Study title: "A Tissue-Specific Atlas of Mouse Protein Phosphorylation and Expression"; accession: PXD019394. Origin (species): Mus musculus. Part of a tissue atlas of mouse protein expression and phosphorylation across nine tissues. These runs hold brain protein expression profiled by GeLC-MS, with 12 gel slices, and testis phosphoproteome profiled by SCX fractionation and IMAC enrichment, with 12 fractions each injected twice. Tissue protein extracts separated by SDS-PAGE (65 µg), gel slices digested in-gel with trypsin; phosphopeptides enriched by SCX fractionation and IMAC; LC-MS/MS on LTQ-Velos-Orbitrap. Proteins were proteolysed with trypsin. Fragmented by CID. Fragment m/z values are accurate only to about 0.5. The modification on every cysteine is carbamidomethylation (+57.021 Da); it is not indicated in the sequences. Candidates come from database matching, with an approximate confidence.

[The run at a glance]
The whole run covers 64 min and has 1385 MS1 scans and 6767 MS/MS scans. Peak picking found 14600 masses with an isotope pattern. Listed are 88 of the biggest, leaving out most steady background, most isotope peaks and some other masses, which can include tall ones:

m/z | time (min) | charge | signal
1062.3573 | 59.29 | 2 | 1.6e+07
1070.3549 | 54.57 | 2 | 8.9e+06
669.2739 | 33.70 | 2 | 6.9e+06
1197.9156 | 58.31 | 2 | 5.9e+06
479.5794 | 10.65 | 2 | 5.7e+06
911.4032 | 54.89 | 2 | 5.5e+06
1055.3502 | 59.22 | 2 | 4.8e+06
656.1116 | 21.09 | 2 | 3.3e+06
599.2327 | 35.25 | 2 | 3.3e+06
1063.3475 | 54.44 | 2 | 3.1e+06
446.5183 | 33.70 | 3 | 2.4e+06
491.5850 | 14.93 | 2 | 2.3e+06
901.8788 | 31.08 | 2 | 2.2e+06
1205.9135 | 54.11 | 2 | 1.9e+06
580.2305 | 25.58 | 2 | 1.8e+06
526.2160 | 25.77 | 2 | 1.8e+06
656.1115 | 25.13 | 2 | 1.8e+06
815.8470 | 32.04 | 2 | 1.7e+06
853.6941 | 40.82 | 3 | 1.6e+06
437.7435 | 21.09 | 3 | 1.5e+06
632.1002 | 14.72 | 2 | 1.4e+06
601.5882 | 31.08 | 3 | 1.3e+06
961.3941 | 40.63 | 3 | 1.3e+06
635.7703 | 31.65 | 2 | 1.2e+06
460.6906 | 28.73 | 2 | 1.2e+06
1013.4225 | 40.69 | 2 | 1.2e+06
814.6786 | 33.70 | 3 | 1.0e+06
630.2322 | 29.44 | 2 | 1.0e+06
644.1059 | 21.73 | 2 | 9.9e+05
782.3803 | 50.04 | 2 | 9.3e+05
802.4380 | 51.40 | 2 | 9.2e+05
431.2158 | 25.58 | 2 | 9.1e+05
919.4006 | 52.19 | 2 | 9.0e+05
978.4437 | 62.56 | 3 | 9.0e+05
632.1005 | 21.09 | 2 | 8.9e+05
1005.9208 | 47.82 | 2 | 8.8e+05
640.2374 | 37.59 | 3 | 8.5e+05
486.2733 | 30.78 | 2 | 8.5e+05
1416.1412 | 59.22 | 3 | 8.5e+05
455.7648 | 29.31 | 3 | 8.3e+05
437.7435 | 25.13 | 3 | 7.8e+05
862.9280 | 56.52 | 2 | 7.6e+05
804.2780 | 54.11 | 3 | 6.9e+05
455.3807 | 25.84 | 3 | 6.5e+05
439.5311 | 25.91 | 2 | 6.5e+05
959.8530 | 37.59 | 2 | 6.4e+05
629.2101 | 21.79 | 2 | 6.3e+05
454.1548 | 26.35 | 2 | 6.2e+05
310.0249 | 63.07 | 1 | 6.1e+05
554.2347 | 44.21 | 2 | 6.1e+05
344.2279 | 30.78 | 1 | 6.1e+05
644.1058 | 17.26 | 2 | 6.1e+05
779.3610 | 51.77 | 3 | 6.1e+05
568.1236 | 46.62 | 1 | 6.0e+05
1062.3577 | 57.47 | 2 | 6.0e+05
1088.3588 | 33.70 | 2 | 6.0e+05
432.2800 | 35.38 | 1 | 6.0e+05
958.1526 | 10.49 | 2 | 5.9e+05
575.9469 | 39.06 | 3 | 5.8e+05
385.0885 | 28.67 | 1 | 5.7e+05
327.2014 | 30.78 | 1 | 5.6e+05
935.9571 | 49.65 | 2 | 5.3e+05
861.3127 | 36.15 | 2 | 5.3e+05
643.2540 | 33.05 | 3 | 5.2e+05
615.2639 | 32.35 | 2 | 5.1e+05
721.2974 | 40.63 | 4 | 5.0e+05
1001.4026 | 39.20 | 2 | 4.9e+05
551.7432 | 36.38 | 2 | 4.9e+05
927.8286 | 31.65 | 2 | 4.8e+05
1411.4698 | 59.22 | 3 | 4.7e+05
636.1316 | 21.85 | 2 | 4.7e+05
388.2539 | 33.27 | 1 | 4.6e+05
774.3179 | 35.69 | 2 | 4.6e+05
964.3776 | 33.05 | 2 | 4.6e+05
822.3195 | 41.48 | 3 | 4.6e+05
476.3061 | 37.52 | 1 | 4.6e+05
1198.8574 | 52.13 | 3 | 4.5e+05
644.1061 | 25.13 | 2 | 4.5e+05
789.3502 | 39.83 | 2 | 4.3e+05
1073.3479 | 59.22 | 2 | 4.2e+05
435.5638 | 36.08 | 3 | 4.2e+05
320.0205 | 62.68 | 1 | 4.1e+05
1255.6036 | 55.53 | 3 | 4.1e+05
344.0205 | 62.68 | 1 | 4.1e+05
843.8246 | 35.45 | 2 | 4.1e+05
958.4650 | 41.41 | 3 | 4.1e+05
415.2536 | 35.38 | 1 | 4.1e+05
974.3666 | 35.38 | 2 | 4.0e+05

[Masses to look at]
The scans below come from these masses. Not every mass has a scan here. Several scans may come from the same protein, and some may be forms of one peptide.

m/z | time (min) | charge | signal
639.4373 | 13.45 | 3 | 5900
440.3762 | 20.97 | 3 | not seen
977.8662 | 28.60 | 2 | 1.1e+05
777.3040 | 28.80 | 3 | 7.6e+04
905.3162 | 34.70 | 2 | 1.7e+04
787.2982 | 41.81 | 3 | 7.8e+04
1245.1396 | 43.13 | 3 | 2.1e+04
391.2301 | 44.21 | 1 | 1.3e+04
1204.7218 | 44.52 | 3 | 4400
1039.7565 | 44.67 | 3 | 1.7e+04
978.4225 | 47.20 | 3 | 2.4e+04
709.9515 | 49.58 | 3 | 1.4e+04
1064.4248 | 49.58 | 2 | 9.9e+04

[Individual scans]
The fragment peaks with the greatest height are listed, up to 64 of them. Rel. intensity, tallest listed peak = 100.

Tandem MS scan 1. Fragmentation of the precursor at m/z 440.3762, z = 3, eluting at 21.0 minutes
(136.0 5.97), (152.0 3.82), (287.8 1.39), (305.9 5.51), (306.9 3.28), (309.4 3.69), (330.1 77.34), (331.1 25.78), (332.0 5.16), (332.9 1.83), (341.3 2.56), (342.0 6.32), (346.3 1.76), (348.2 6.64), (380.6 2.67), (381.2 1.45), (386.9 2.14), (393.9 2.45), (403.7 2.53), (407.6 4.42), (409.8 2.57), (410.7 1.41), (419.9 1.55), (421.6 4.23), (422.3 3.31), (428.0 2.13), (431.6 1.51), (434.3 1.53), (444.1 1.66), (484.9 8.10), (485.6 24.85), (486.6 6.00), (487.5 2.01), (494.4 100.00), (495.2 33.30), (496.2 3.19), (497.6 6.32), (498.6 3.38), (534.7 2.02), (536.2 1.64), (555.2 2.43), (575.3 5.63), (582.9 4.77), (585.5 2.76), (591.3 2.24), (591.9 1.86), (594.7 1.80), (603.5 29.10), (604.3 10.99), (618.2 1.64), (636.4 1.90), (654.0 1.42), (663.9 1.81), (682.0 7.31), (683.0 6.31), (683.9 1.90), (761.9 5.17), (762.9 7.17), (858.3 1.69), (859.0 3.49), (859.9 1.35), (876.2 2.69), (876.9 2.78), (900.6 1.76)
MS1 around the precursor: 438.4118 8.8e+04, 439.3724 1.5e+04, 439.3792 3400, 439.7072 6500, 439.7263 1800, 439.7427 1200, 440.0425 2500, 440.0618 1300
Assigned peaks: no assignments
Likeliest peptide: not identified

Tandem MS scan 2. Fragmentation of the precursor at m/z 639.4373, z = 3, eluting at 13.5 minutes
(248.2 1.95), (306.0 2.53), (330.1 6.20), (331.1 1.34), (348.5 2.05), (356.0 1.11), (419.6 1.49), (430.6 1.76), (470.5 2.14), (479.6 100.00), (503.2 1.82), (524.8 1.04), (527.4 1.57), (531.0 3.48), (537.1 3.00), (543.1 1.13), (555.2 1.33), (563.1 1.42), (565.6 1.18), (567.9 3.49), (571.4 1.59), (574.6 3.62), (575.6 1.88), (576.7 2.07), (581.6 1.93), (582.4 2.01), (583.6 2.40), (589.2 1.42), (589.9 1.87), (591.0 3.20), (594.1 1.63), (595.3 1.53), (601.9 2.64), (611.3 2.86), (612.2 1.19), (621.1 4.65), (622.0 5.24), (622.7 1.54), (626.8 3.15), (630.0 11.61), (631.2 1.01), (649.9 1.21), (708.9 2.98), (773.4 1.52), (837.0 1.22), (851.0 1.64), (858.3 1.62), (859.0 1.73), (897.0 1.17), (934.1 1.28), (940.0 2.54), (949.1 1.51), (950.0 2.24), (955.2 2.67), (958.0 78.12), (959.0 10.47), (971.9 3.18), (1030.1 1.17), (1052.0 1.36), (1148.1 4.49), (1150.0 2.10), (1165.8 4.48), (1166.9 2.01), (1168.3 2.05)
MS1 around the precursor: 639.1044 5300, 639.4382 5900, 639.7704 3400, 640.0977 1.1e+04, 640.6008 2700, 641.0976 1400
Assigned peaks: no assignments
Likeliest peptide: unassigned

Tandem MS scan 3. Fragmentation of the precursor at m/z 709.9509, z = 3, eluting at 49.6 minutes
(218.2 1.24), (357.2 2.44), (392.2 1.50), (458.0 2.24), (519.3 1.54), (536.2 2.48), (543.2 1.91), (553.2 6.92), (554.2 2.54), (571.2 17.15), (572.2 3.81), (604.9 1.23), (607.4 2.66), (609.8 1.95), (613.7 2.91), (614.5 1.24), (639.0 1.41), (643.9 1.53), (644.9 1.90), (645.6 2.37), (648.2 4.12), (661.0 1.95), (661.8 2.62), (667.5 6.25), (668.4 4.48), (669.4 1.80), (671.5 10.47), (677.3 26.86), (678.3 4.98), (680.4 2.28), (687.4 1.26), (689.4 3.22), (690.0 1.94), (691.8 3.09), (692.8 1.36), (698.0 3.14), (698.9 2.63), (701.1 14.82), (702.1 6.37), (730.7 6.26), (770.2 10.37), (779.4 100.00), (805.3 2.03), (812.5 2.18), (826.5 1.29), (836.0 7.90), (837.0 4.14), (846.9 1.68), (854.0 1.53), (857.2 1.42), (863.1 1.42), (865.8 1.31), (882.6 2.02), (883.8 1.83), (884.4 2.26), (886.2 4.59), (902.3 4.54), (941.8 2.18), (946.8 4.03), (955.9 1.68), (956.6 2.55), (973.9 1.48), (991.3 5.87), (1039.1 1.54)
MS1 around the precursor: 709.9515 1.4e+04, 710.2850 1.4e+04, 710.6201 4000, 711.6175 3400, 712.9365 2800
Assigned peaks: 648.2 (y6); 613.7 (y10²⁺); 779.4 (y13²⁺ +PSF); 836.0 (y14²⁺ +L); 886.2 (y15²⁺ +T); 357.2 (b3 +NLE); 458.0 (b4 +T); 571.2 (b5 +L); 805.3 (b13²⁺); 991.3 (b17²⁺); 770.2 (y13-H2O²⁺); 553.2 (b5-H2O); 884.4 (b8-H2O); 691.8 (b12-H3PO4²⁺); 677.3 (precursor-H3PO4³⁺); 572.2 (b5+i)
Likeliest peptide: NLETLPSFS[+79.9663]S[+79.9663]DEEDSVAK
Estimated confidence: 0.90
From: Proline-rich protein 12 (Prr12, E9PYL2)

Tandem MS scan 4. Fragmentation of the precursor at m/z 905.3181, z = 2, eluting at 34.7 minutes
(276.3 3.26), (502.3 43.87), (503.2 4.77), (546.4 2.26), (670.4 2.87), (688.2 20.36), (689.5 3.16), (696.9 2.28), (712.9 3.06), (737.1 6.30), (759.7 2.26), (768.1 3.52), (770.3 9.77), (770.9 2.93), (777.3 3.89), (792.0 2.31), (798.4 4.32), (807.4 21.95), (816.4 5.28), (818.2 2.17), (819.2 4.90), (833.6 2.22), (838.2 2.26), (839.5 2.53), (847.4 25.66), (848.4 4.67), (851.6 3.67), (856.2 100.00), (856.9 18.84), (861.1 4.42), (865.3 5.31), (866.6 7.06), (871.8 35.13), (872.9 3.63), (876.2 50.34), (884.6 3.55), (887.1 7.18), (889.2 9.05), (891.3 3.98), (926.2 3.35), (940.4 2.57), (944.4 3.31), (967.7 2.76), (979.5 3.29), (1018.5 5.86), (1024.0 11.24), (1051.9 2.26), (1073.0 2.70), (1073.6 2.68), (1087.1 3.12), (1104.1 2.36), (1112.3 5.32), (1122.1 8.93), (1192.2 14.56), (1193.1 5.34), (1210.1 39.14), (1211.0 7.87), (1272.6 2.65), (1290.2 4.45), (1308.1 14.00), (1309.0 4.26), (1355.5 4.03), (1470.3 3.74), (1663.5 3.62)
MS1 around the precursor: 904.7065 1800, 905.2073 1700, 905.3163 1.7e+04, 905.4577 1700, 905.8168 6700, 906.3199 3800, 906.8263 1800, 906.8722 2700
Assigned peaks: 276.3 (y2 +EK); 502.3 (y4 +PE); 688.2 (y5 +W); 816.4 (y6 +Q); 944.4 (y7 +Q); 1073.6 (y8 +E); 1355.5 (y10 +S[+79.9663]D); 819.2 (y12²⁺ +S[+79.9663]D); 737.1 (b6); 1122.1 (b9 +EQQ); 1308.1 (b10 +W); 1663.5 (b13 +PEE); 670.4 (y5-H2O); 798.4 (y6-H2O); 770.3 (y12-H3PO4²⁺); 768.1 (b7-H3PO4); 1024.0 (b9-H3PO4); 1210.1 (b10-H3PO4); 1290.2 (b10-H2O); 838.2 (a7); 856.2 (precursor-H3PO4²⁺); 503.2 (y4+i); 1211.0 (b10-H3PO4+i); 1309.0 (b10+i)
Likeliest peptide: TAS[+79.9663]DS[+79.9663]DEQQWPEEK
Estimated confidence: 0.95
From: Sister chromatid cohesion protein PDS5 homolog B (Pds5b, Q4VA53)

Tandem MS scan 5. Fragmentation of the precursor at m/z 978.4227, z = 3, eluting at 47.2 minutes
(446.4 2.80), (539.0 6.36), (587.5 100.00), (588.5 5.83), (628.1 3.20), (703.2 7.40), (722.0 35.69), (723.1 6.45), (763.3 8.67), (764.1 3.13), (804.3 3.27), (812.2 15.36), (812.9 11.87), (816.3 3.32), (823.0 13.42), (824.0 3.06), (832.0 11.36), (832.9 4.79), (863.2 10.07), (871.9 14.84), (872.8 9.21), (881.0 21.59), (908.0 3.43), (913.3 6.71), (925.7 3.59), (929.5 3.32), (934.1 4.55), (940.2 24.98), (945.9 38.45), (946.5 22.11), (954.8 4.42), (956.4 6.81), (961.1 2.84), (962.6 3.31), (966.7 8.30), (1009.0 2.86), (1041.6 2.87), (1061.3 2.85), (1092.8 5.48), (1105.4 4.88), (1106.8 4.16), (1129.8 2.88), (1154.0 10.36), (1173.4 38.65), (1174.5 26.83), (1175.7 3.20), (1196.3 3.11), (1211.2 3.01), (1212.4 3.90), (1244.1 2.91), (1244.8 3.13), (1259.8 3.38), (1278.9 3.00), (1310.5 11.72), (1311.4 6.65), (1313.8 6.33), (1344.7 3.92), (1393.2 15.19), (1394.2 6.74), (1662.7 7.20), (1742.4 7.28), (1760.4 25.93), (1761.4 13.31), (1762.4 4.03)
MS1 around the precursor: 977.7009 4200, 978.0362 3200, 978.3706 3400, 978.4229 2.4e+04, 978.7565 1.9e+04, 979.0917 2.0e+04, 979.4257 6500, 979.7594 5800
Assigned peaks: 703.2 (y6); 1173.4 (y10); 587.5 (y10²⁺); 722.0 (y13²⁺ +PTA); 812.2 (y14²⁺ +T[+79.9663]); 1211.2 (b11); 1310.5 (b12 +V); 1760.4 (b16); 881.0 (b16²⁺); 763.3 (y14-H3PO4²⁺); 1212.4 (b12-H3PO4); 1393.2 (b13-H3PO4); 1742.4 (b16-H2O); 832.0 (b16-H3PO4²⁺); 871.9 (b16-H2O²⁺); 945.9 (precursor-H3PO4³⁺); 1174.5 (y10+i); 1311.4 (b12+i); 1394.2 (b13-H3PO4+i); 1761.4 (b16+i)
Likeliest peptide: S[+79.9663]PLLSAS[+79.9663]HSGNVT[+79.9663]PTAPPYLQESSPR
Estimated confidence: 0.30
Other contenders: S[+79.9663]PLLSASHS[+79.9663]GNVT[+79.9663]PTAPPYLQESSPR (0.25); S[+79.9663]PLLS[+79.9663]ASHSGNVT[+79.9663]PTAPPYLQESSPR (0.20)
The doubt is over which residue is modified.
From: Type 2 phosphatidylinositol 4,5-bisphosphate 4-phosphatase (Pip4p2, Q9CZX7), if the peptide is right

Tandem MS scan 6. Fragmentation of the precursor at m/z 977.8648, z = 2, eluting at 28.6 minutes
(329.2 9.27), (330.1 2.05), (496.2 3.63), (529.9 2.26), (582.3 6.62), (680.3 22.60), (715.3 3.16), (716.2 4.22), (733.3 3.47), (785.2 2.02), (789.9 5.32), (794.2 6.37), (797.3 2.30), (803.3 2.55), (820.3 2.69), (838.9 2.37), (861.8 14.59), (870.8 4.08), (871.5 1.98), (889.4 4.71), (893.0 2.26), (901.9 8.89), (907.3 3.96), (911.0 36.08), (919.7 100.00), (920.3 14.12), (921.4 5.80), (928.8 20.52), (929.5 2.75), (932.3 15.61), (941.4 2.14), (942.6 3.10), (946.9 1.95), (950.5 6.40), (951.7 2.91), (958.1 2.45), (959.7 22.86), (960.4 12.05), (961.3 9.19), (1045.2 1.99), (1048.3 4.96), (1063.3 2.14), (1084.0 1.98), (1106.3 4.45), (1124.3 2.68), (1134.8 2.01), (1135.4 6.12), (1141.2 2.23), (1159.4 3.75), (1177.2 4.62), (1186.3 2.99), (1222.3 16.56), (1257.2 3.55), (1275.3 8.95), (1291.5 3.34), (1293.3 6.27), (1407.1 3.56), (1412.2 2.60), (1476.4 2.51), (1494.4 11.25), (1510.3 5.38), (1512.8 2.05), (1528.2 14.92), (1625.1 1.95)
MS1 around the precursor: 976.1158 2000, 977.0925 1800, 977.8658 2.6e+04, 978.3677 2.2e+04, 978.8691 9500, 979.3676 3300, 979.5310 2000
Assigned peaks: 329.2 (y3 +PGR); 496.2 (y4 +S[+79.9663]); 680.3 (y6 +PS); 794.2 (y7 +N); 1048.3 (y9 +SS[+79.9663]); 1135.4 (y10 +S); 1222.3 (y11 +S); 1293.3 (y12 +A); 1494.4 (y14 +SN); 797.3 (y15²⁺ +V); 733.3 (b7); 820.3 (b8 +S); 907.3 (b9 +S); 582.3 (y6-H3PO4); 1124.3 (y11-H3PO4); 1476.4 (y14-H2O); 715.3 (b7-H2O); 716.2 (b7-NH3); 803.3 (b8-NH3); 889.4 (b9-H2O); 1063.3 (b11-H3PO4); 1257.2 (b12-H2O); 1275.3 (b12 or y12-H2O); 928.8 (precursor-H3PO4²⁺)
Likeliest peptide: METVSNASSSS[+79.9663]NPSS[+79.9663]PGR
Estimated confidence: 0.70
Other contenders: METVSNASSS[+79.9663]SNPSS[+79.9663]PGR (0.20)
The doubt is over which residue is modified.
From: Sister chromatid cohesion protein PDS5 homolog B (Pds5b, Q4VA53)

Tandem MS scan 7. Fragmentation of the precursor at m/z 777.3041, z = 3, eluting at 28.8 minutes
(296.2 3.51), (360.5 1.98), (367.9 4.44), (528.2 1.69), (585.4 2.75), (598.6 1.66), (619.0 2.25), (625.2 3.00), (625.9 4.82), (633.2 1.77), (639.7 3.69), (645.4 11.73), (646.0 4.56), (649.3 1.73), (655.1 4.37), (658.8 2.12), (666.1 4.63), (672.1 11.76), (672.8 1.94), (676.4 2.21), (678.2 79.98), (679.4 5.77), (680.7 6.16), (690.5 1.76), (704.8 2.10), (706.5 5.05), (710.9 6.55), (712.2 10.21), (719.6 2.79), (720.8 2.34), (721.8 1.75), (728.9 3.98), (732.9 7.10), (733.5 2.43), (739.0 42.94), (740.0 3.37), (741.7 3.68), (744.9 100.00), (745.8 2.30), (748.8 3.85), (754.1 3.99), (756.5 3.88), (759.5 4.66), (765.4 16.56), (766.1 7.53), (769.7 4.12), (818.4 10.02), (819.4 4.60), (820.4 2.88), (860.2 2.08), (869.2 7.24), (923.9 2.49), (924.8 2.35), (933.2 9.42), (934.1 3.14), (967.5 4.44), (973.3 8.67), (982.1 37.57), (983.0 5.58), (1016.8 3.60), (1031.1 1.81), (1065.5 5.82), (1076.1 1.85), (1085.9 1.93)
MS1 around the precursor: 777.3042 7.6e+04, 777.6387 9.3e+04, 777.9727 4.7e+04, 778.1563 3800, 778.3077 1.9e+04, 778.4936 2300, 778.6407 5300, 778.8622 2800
Assigned peaks: 585.4 (y5); 818.4 (y14²⁺); 982.1 (y17²⁺ +PET); 739.0 (b13²⁺ or y12²⁺); 933.2 (y17-H3PO4²⁺ or y16²⁺); 973.3 (y17-H2O²⁺ or y17-NH3²⁺); 744.9 (precursor-H3PO4³⁺)
Likeliest peptide: AES[+79.9663]PETSAVES[+79.9663]TQST[+79.9663]PQKGR
Estimated confidence: 0.30
Other contenders: AES[+79.9663]PETSAVESTQS[+79.9663]T[+79.9663]PQKGR (0.30); AES[+79.9663]PETSAVEST[+79.9663]QST[+79.9663]PQKGR (0.15); AES[+79.9663]PETSAVES[+79.9663]TQS[+79.9663]TPQKGR (0.10)
The doubt is over which residue is modified.
From: Sister chromatid cohesion protein PDS5 homolog B (Pds5b, Q4VA53), if the peptide is right

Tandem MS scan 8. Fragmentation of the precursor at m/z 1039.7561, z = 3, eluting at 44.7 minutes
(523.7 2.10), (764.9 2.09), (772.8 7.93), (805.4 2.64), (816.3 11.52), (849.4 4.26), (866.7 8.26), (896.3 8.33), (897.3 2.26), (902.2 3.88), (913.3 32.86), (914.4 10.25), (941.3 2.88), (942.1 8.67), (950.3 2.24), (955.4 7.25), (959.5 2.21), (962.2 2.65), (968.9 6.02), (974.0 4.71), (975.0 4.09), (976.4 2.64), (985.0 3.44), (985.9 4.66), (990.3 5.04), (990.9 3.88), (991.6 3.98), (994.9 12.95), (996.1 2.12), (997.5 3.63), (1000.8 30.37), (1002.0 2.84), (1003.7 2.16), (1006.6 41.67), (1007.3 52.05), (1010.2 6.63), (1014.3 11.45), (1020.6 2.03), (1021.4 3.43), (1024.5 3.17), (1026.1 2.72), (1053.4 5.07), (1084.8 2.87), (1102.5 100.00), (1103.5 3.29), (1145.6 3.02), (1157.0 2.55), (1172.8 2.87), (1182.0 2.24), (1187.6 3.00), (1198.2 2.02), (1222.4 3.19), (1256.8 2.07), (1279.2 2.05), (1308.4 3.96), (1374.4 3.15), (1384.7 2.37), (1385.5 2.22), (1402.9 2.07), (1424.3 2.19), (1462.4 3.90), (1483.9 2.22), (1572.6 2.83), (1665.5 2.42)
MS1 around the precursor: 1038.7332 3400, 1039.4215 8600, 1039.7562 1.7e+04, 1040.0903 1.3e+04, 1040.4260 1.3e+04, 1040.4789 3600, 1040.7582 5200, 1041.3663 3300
Assigned peaks: 816.3 (y15²⁺); 1102.5 (y21²⁺); 1187.6 (y23²⁺ +AV); 913.3 (b9); 1014.3 (b10 +T); 1384.7 (b14); 896.3 (b9-NH3); 997.5 (b10-NH3); 866.7 (y16²⁺ or b17-H2O²⁺); 1007.3 (precursor-H3PO4³⁺); 897.3 (b9-NH3+i); 914.4 (b9+i); 1385.5 (b14+i)
Likeliest peptide: ANGGWQEAVTPSSVTS[+79.9663]PTEGPGSVHSDTS[+79.9663]N selected as M+1
Estimated confidence: 0.10
Other contenders: ANGGWQEAVTPSSVTSPT[+79.9663]EGPGSVHSDTS[+79.9663]N selected as M+1 (0.05); ANGGWQEAVTPSSVTS[+79.9663]PTEGPGSVHS[+79.9663]DTSN selected as M+1 (0.05); ANGGWQEAVTPSSVTS[+79.9663]PTEGPGS[+79.9663]VHSDTSN selected as M+1 (0.05)
The doubt is over which residue is modified.
From: Pre-B-cell leukemia transcription factor 2 (Pbx2, O35984), if the peptide is right

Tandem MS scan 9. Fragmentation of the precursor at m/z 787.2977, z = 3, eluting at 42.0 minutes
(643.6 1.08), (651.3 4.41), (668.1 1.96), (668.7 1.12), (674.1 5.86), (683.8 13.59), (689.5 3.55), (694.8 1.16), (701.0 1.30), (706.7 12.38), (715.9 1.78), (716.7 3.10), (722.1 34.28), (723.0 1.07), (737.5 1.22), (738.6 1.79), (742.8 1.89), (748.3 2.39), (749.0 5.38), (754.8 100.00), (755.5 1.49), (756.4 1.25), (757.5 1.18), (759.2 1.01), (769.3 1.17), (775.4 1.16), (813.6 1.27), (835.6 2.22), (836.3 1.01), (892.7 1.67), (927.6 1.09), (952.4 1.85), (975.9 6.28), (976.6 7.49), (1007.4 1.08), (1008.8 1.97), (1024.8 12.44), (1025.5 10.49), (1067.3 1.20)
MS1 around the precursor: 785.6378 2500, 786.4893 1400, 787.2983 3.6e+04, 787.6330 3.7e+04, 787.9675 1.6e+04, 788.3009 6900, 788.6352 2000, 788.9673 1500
Assigned peaks: 835.6 (y15²⁺); 1024.8 (y18²⁺ +PS[+79.9663]D); 683.8 (y18³⁺); 975.9 (y18-H3PO4²⁺); 754.8 (precursor-H3PO4³⁺)
Likeliest peptide: SGS[+79.9663]PS[+79.9663]DNS[+79.9663]GAEEMEVSLAKPK
Estimated confidence: 0.30
Other contenders: S[+79.9663]GSPS[+79.9663]DNS[+79.9663]GAEEMEVSLAKPK (0.15); SGS[+79.9663]PS[+79.9663]DNSGAEEMEVS[+79.9663]LAKPK (0.10); S[+79.9663]GSPS[+79.9663]DNSGAEEMEVS[+79.9663]LAKPK (0.05)
The doubt is over which residue is modified.
From: RAC-alpha serine/threonine-protein kinase (Akt1, P31750), if the peptide is right

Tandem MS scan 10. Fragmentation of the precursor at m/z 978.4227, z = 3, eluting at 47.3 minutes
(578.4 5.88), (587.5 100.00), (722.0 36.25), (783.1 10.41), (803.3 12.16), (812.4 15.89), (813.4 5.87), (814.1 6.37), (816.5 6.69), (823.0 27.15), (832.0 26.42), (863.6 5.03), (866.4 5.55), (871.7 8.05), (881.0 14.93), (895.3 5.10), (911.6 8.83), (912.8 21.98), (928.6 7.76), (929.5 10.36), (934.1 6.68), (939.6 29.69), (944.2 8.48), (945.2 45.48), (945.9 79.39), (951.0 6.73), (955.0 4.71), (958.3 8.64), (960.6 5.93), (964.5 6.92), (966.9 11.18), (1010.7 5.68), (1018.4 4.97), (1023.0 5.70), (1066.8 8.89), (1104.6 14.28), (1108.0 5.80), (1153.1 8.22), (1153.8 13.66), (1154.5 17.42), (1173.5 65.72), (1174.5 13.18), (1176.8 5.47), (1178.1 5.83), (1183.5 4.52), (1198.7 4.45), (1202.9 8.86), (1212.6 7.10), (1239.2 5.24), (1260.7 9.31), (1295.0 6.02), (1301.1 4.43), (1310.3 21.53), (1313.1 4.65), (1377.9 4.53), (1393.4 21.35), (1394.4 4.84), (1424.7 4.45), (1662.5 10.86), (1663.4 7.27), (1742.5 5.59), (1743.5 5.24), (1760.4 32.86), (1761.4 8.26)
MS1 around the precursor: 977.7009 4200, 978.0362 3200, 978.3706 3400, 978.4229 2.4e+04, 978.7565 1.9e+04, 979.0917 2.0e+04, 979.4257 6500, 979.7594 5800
Assigned peaks: 1173.5 (y10); 587.5 (y10²⁺); 722.0 (y13²⁺ +PTA); 812.4 (y14²⁺ +T[+79.9663]); 1310.3 (b12); 1760.4 (b16); 881.0 (b16²⁺); 929.5 (b17²⁺ +P); 1424.7 (y13-H2O); 803.3 (y14-H2O²⁺); 1212.6 (b12-H3PO4); 1393.4 (b13-H3PO4); 1662.5 (b16-H3PO4); 1742.5 (b16-H2O); 832.0 (b16-H3PO4²⁺); 871.7 (b16-H2O²⁺); 1010.7 (b19-H3PO4²⁺); 1066.8 (b20-H3PO4²⁺); 1239.2 (b23-H3PO4²⁺); 945.9 (precursor-H3PO4³⁺); 1174.5 (y10+i); 1394.4 (b13-H3PO4+i); 1663.4 (b16-H3PO4+i); 1761.4 (b16+i)
Likeliest peptide: S[+79.9663]PLLSASHS[+79.9663]GNVT[+79.9663]PTAPPYLQESSPR
Estimated confidence: 0.25
Other contenders: S[+79.9663]PLLSAS[+79.9663]HSGNVT[+79.9663]PTAPPYLQESSPR (0.25); S[+79.9663]PLLS[+79.9663]ASHSGNVT[+79.9663]PTAPPYLQESSPR (0.15); SPLLS[+79.9663]AS[+79.9663]HSGNVT[+79.9663]PTAPPYLQESSPR (0.10)
The doubt is over which residue is modified.
From: Type 2 phosphatidylinositol 4,5-bisphosphate 4-phosphatase (Pip4p2, Q9CZX7), if the peptide is right

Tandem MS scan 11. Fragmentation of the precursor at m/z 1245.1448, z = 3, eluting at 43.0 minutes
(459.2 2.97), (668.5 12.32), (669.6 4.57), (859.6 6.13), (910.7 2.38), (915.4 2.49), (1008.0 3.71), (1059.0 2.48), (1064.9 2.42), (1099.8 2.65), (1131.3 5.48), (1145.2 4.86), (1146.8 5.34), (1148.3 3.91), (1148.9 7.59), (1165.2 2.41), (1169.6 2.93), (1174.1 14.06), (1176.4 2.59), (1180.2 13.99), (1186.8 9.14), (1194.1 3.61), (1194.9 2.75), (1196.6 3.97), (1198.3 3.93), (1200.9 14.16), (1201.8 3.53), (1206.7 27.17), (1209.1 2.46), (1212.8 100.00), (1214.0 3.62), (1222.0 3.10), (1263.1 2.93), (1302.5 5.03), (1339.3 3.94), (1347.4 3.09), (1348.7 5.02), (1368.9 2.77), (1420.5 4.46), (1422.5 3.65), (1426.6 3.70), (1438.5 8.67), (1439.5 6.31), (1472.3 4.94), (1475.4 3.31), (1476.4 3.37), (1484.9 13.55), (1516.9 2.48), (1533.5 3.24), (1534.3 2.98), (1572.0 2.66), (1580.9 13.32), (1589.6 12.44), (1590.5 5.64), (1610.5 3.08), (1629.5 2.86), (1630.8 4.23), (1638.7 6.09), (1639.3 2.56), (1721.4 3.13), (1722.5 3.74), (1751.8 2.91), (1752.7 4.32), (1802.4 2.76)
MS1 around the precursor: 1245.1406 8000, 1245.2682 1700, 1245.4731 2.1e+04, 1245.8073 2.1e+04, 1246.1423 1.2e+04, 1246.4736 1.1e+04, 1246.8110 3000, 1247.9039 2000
Assigned peaks: 668.5 (y6); 1347.4 (y12); 859.6 (y15²⁺ +LEQ); 1064.9 (y18²⁺ +DS[+79.9663]E); 1148.3 (y19²⁺ +S[+79.9663]); 1610.5 (y26²⁺); 1339.3 (b11); 1438.5 (b12 +V); 1194.1 (b19²⁺); 1751.8 (b29²⁺); 1420.5 (b12-H2O); 1484.9 (b25-H3PO4²⁺); 1589.6 (b27-H3PO4²⁺); 1212.8 (precursor-H3PO4³⁺); 669.6 (y6+i); 1439.5 (b12+i)
Likeliest peptide: EAALEDRES[+79.9663]EEVS[+79.9663]DS[+79.9663]ELEQTDSCTDPLPEGR
Estimated confidence: 0.60
From: Poly(A)-specific ribonuclease PARN (Parn, Q8VDG3), if the peptide is right

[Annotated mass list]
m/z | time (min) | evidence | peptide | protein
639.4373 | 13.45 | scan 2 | unknown | -
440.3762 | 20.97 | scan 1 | unknown | -
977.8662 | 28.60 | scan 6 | METVSNASSSS[+79.9663]NPSS[+79.9663]PGR (site uncertain) | Pds5b
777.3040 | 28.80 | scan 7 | AES[+79.9663]PETSAVES[+79.9663]TQST[+79.9663]PQKGR (only a guess) | Pds5b, if the peptide is right
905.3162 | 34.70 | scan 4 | TAS[+79.9663]DS[+79.9663]DEQQWPEEK | Pds5b
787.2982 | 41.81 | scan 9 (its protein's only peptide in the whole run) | SGS[+79.9663]PS[+79.9663]DNS[+79.9663]GAEEMEVSLAKPK (only a guess) | Akt1, if the peptide is right (rests on one peptide)
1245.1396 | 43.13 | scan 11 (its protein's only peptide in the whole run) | EAALEDRES[+79.9663]EEVS[+79.9663]DS[+79.9663]ELEQTDSCTDPLPEGR (uncertain) | Parn, if the peptide is right (rests on one peptide)
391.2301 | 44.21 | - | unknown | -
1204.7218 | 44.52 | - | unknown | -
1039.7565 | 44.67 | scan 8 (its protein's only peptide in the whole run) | ANGGWQEAVTPSSVTS[+79.9663]PTEGPGSVHSDTS[+79.9663]N selected as M+1 (only a guess) | Pbx2, if the peptide is right (rests on one peptide)
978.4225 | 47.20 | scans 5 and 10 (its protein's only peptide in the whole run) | S[+79.9663]PLLSAS[+79.9663]HSGNVT[+79.9663]PTAPPYLQESSPR (only a guess) | Pip4p2, if the peptide is right (rests on one peptide)
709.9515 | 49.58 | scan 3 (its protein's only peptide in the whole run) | NLETLPSFS[+79.9663]S[+79.9663]DEEDSVAK | Prr12 (rests on one peptide)
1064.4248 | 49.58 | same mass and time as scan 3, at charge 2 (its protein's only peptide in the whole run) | NLETLPSFS[+79.9663]S[+79.9663]DEEDSVAK | Prr12 (rests on one peptide)

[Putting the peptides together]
- Scans 4 and 6: 2 peptides of Sister chromatid cohesion protein PDS5 homolog B (Pds5b, Q4VA53). These scans cover residues 1152-1169 and 1253-1266 of its 1446 residues. Scan 7 may belong here too.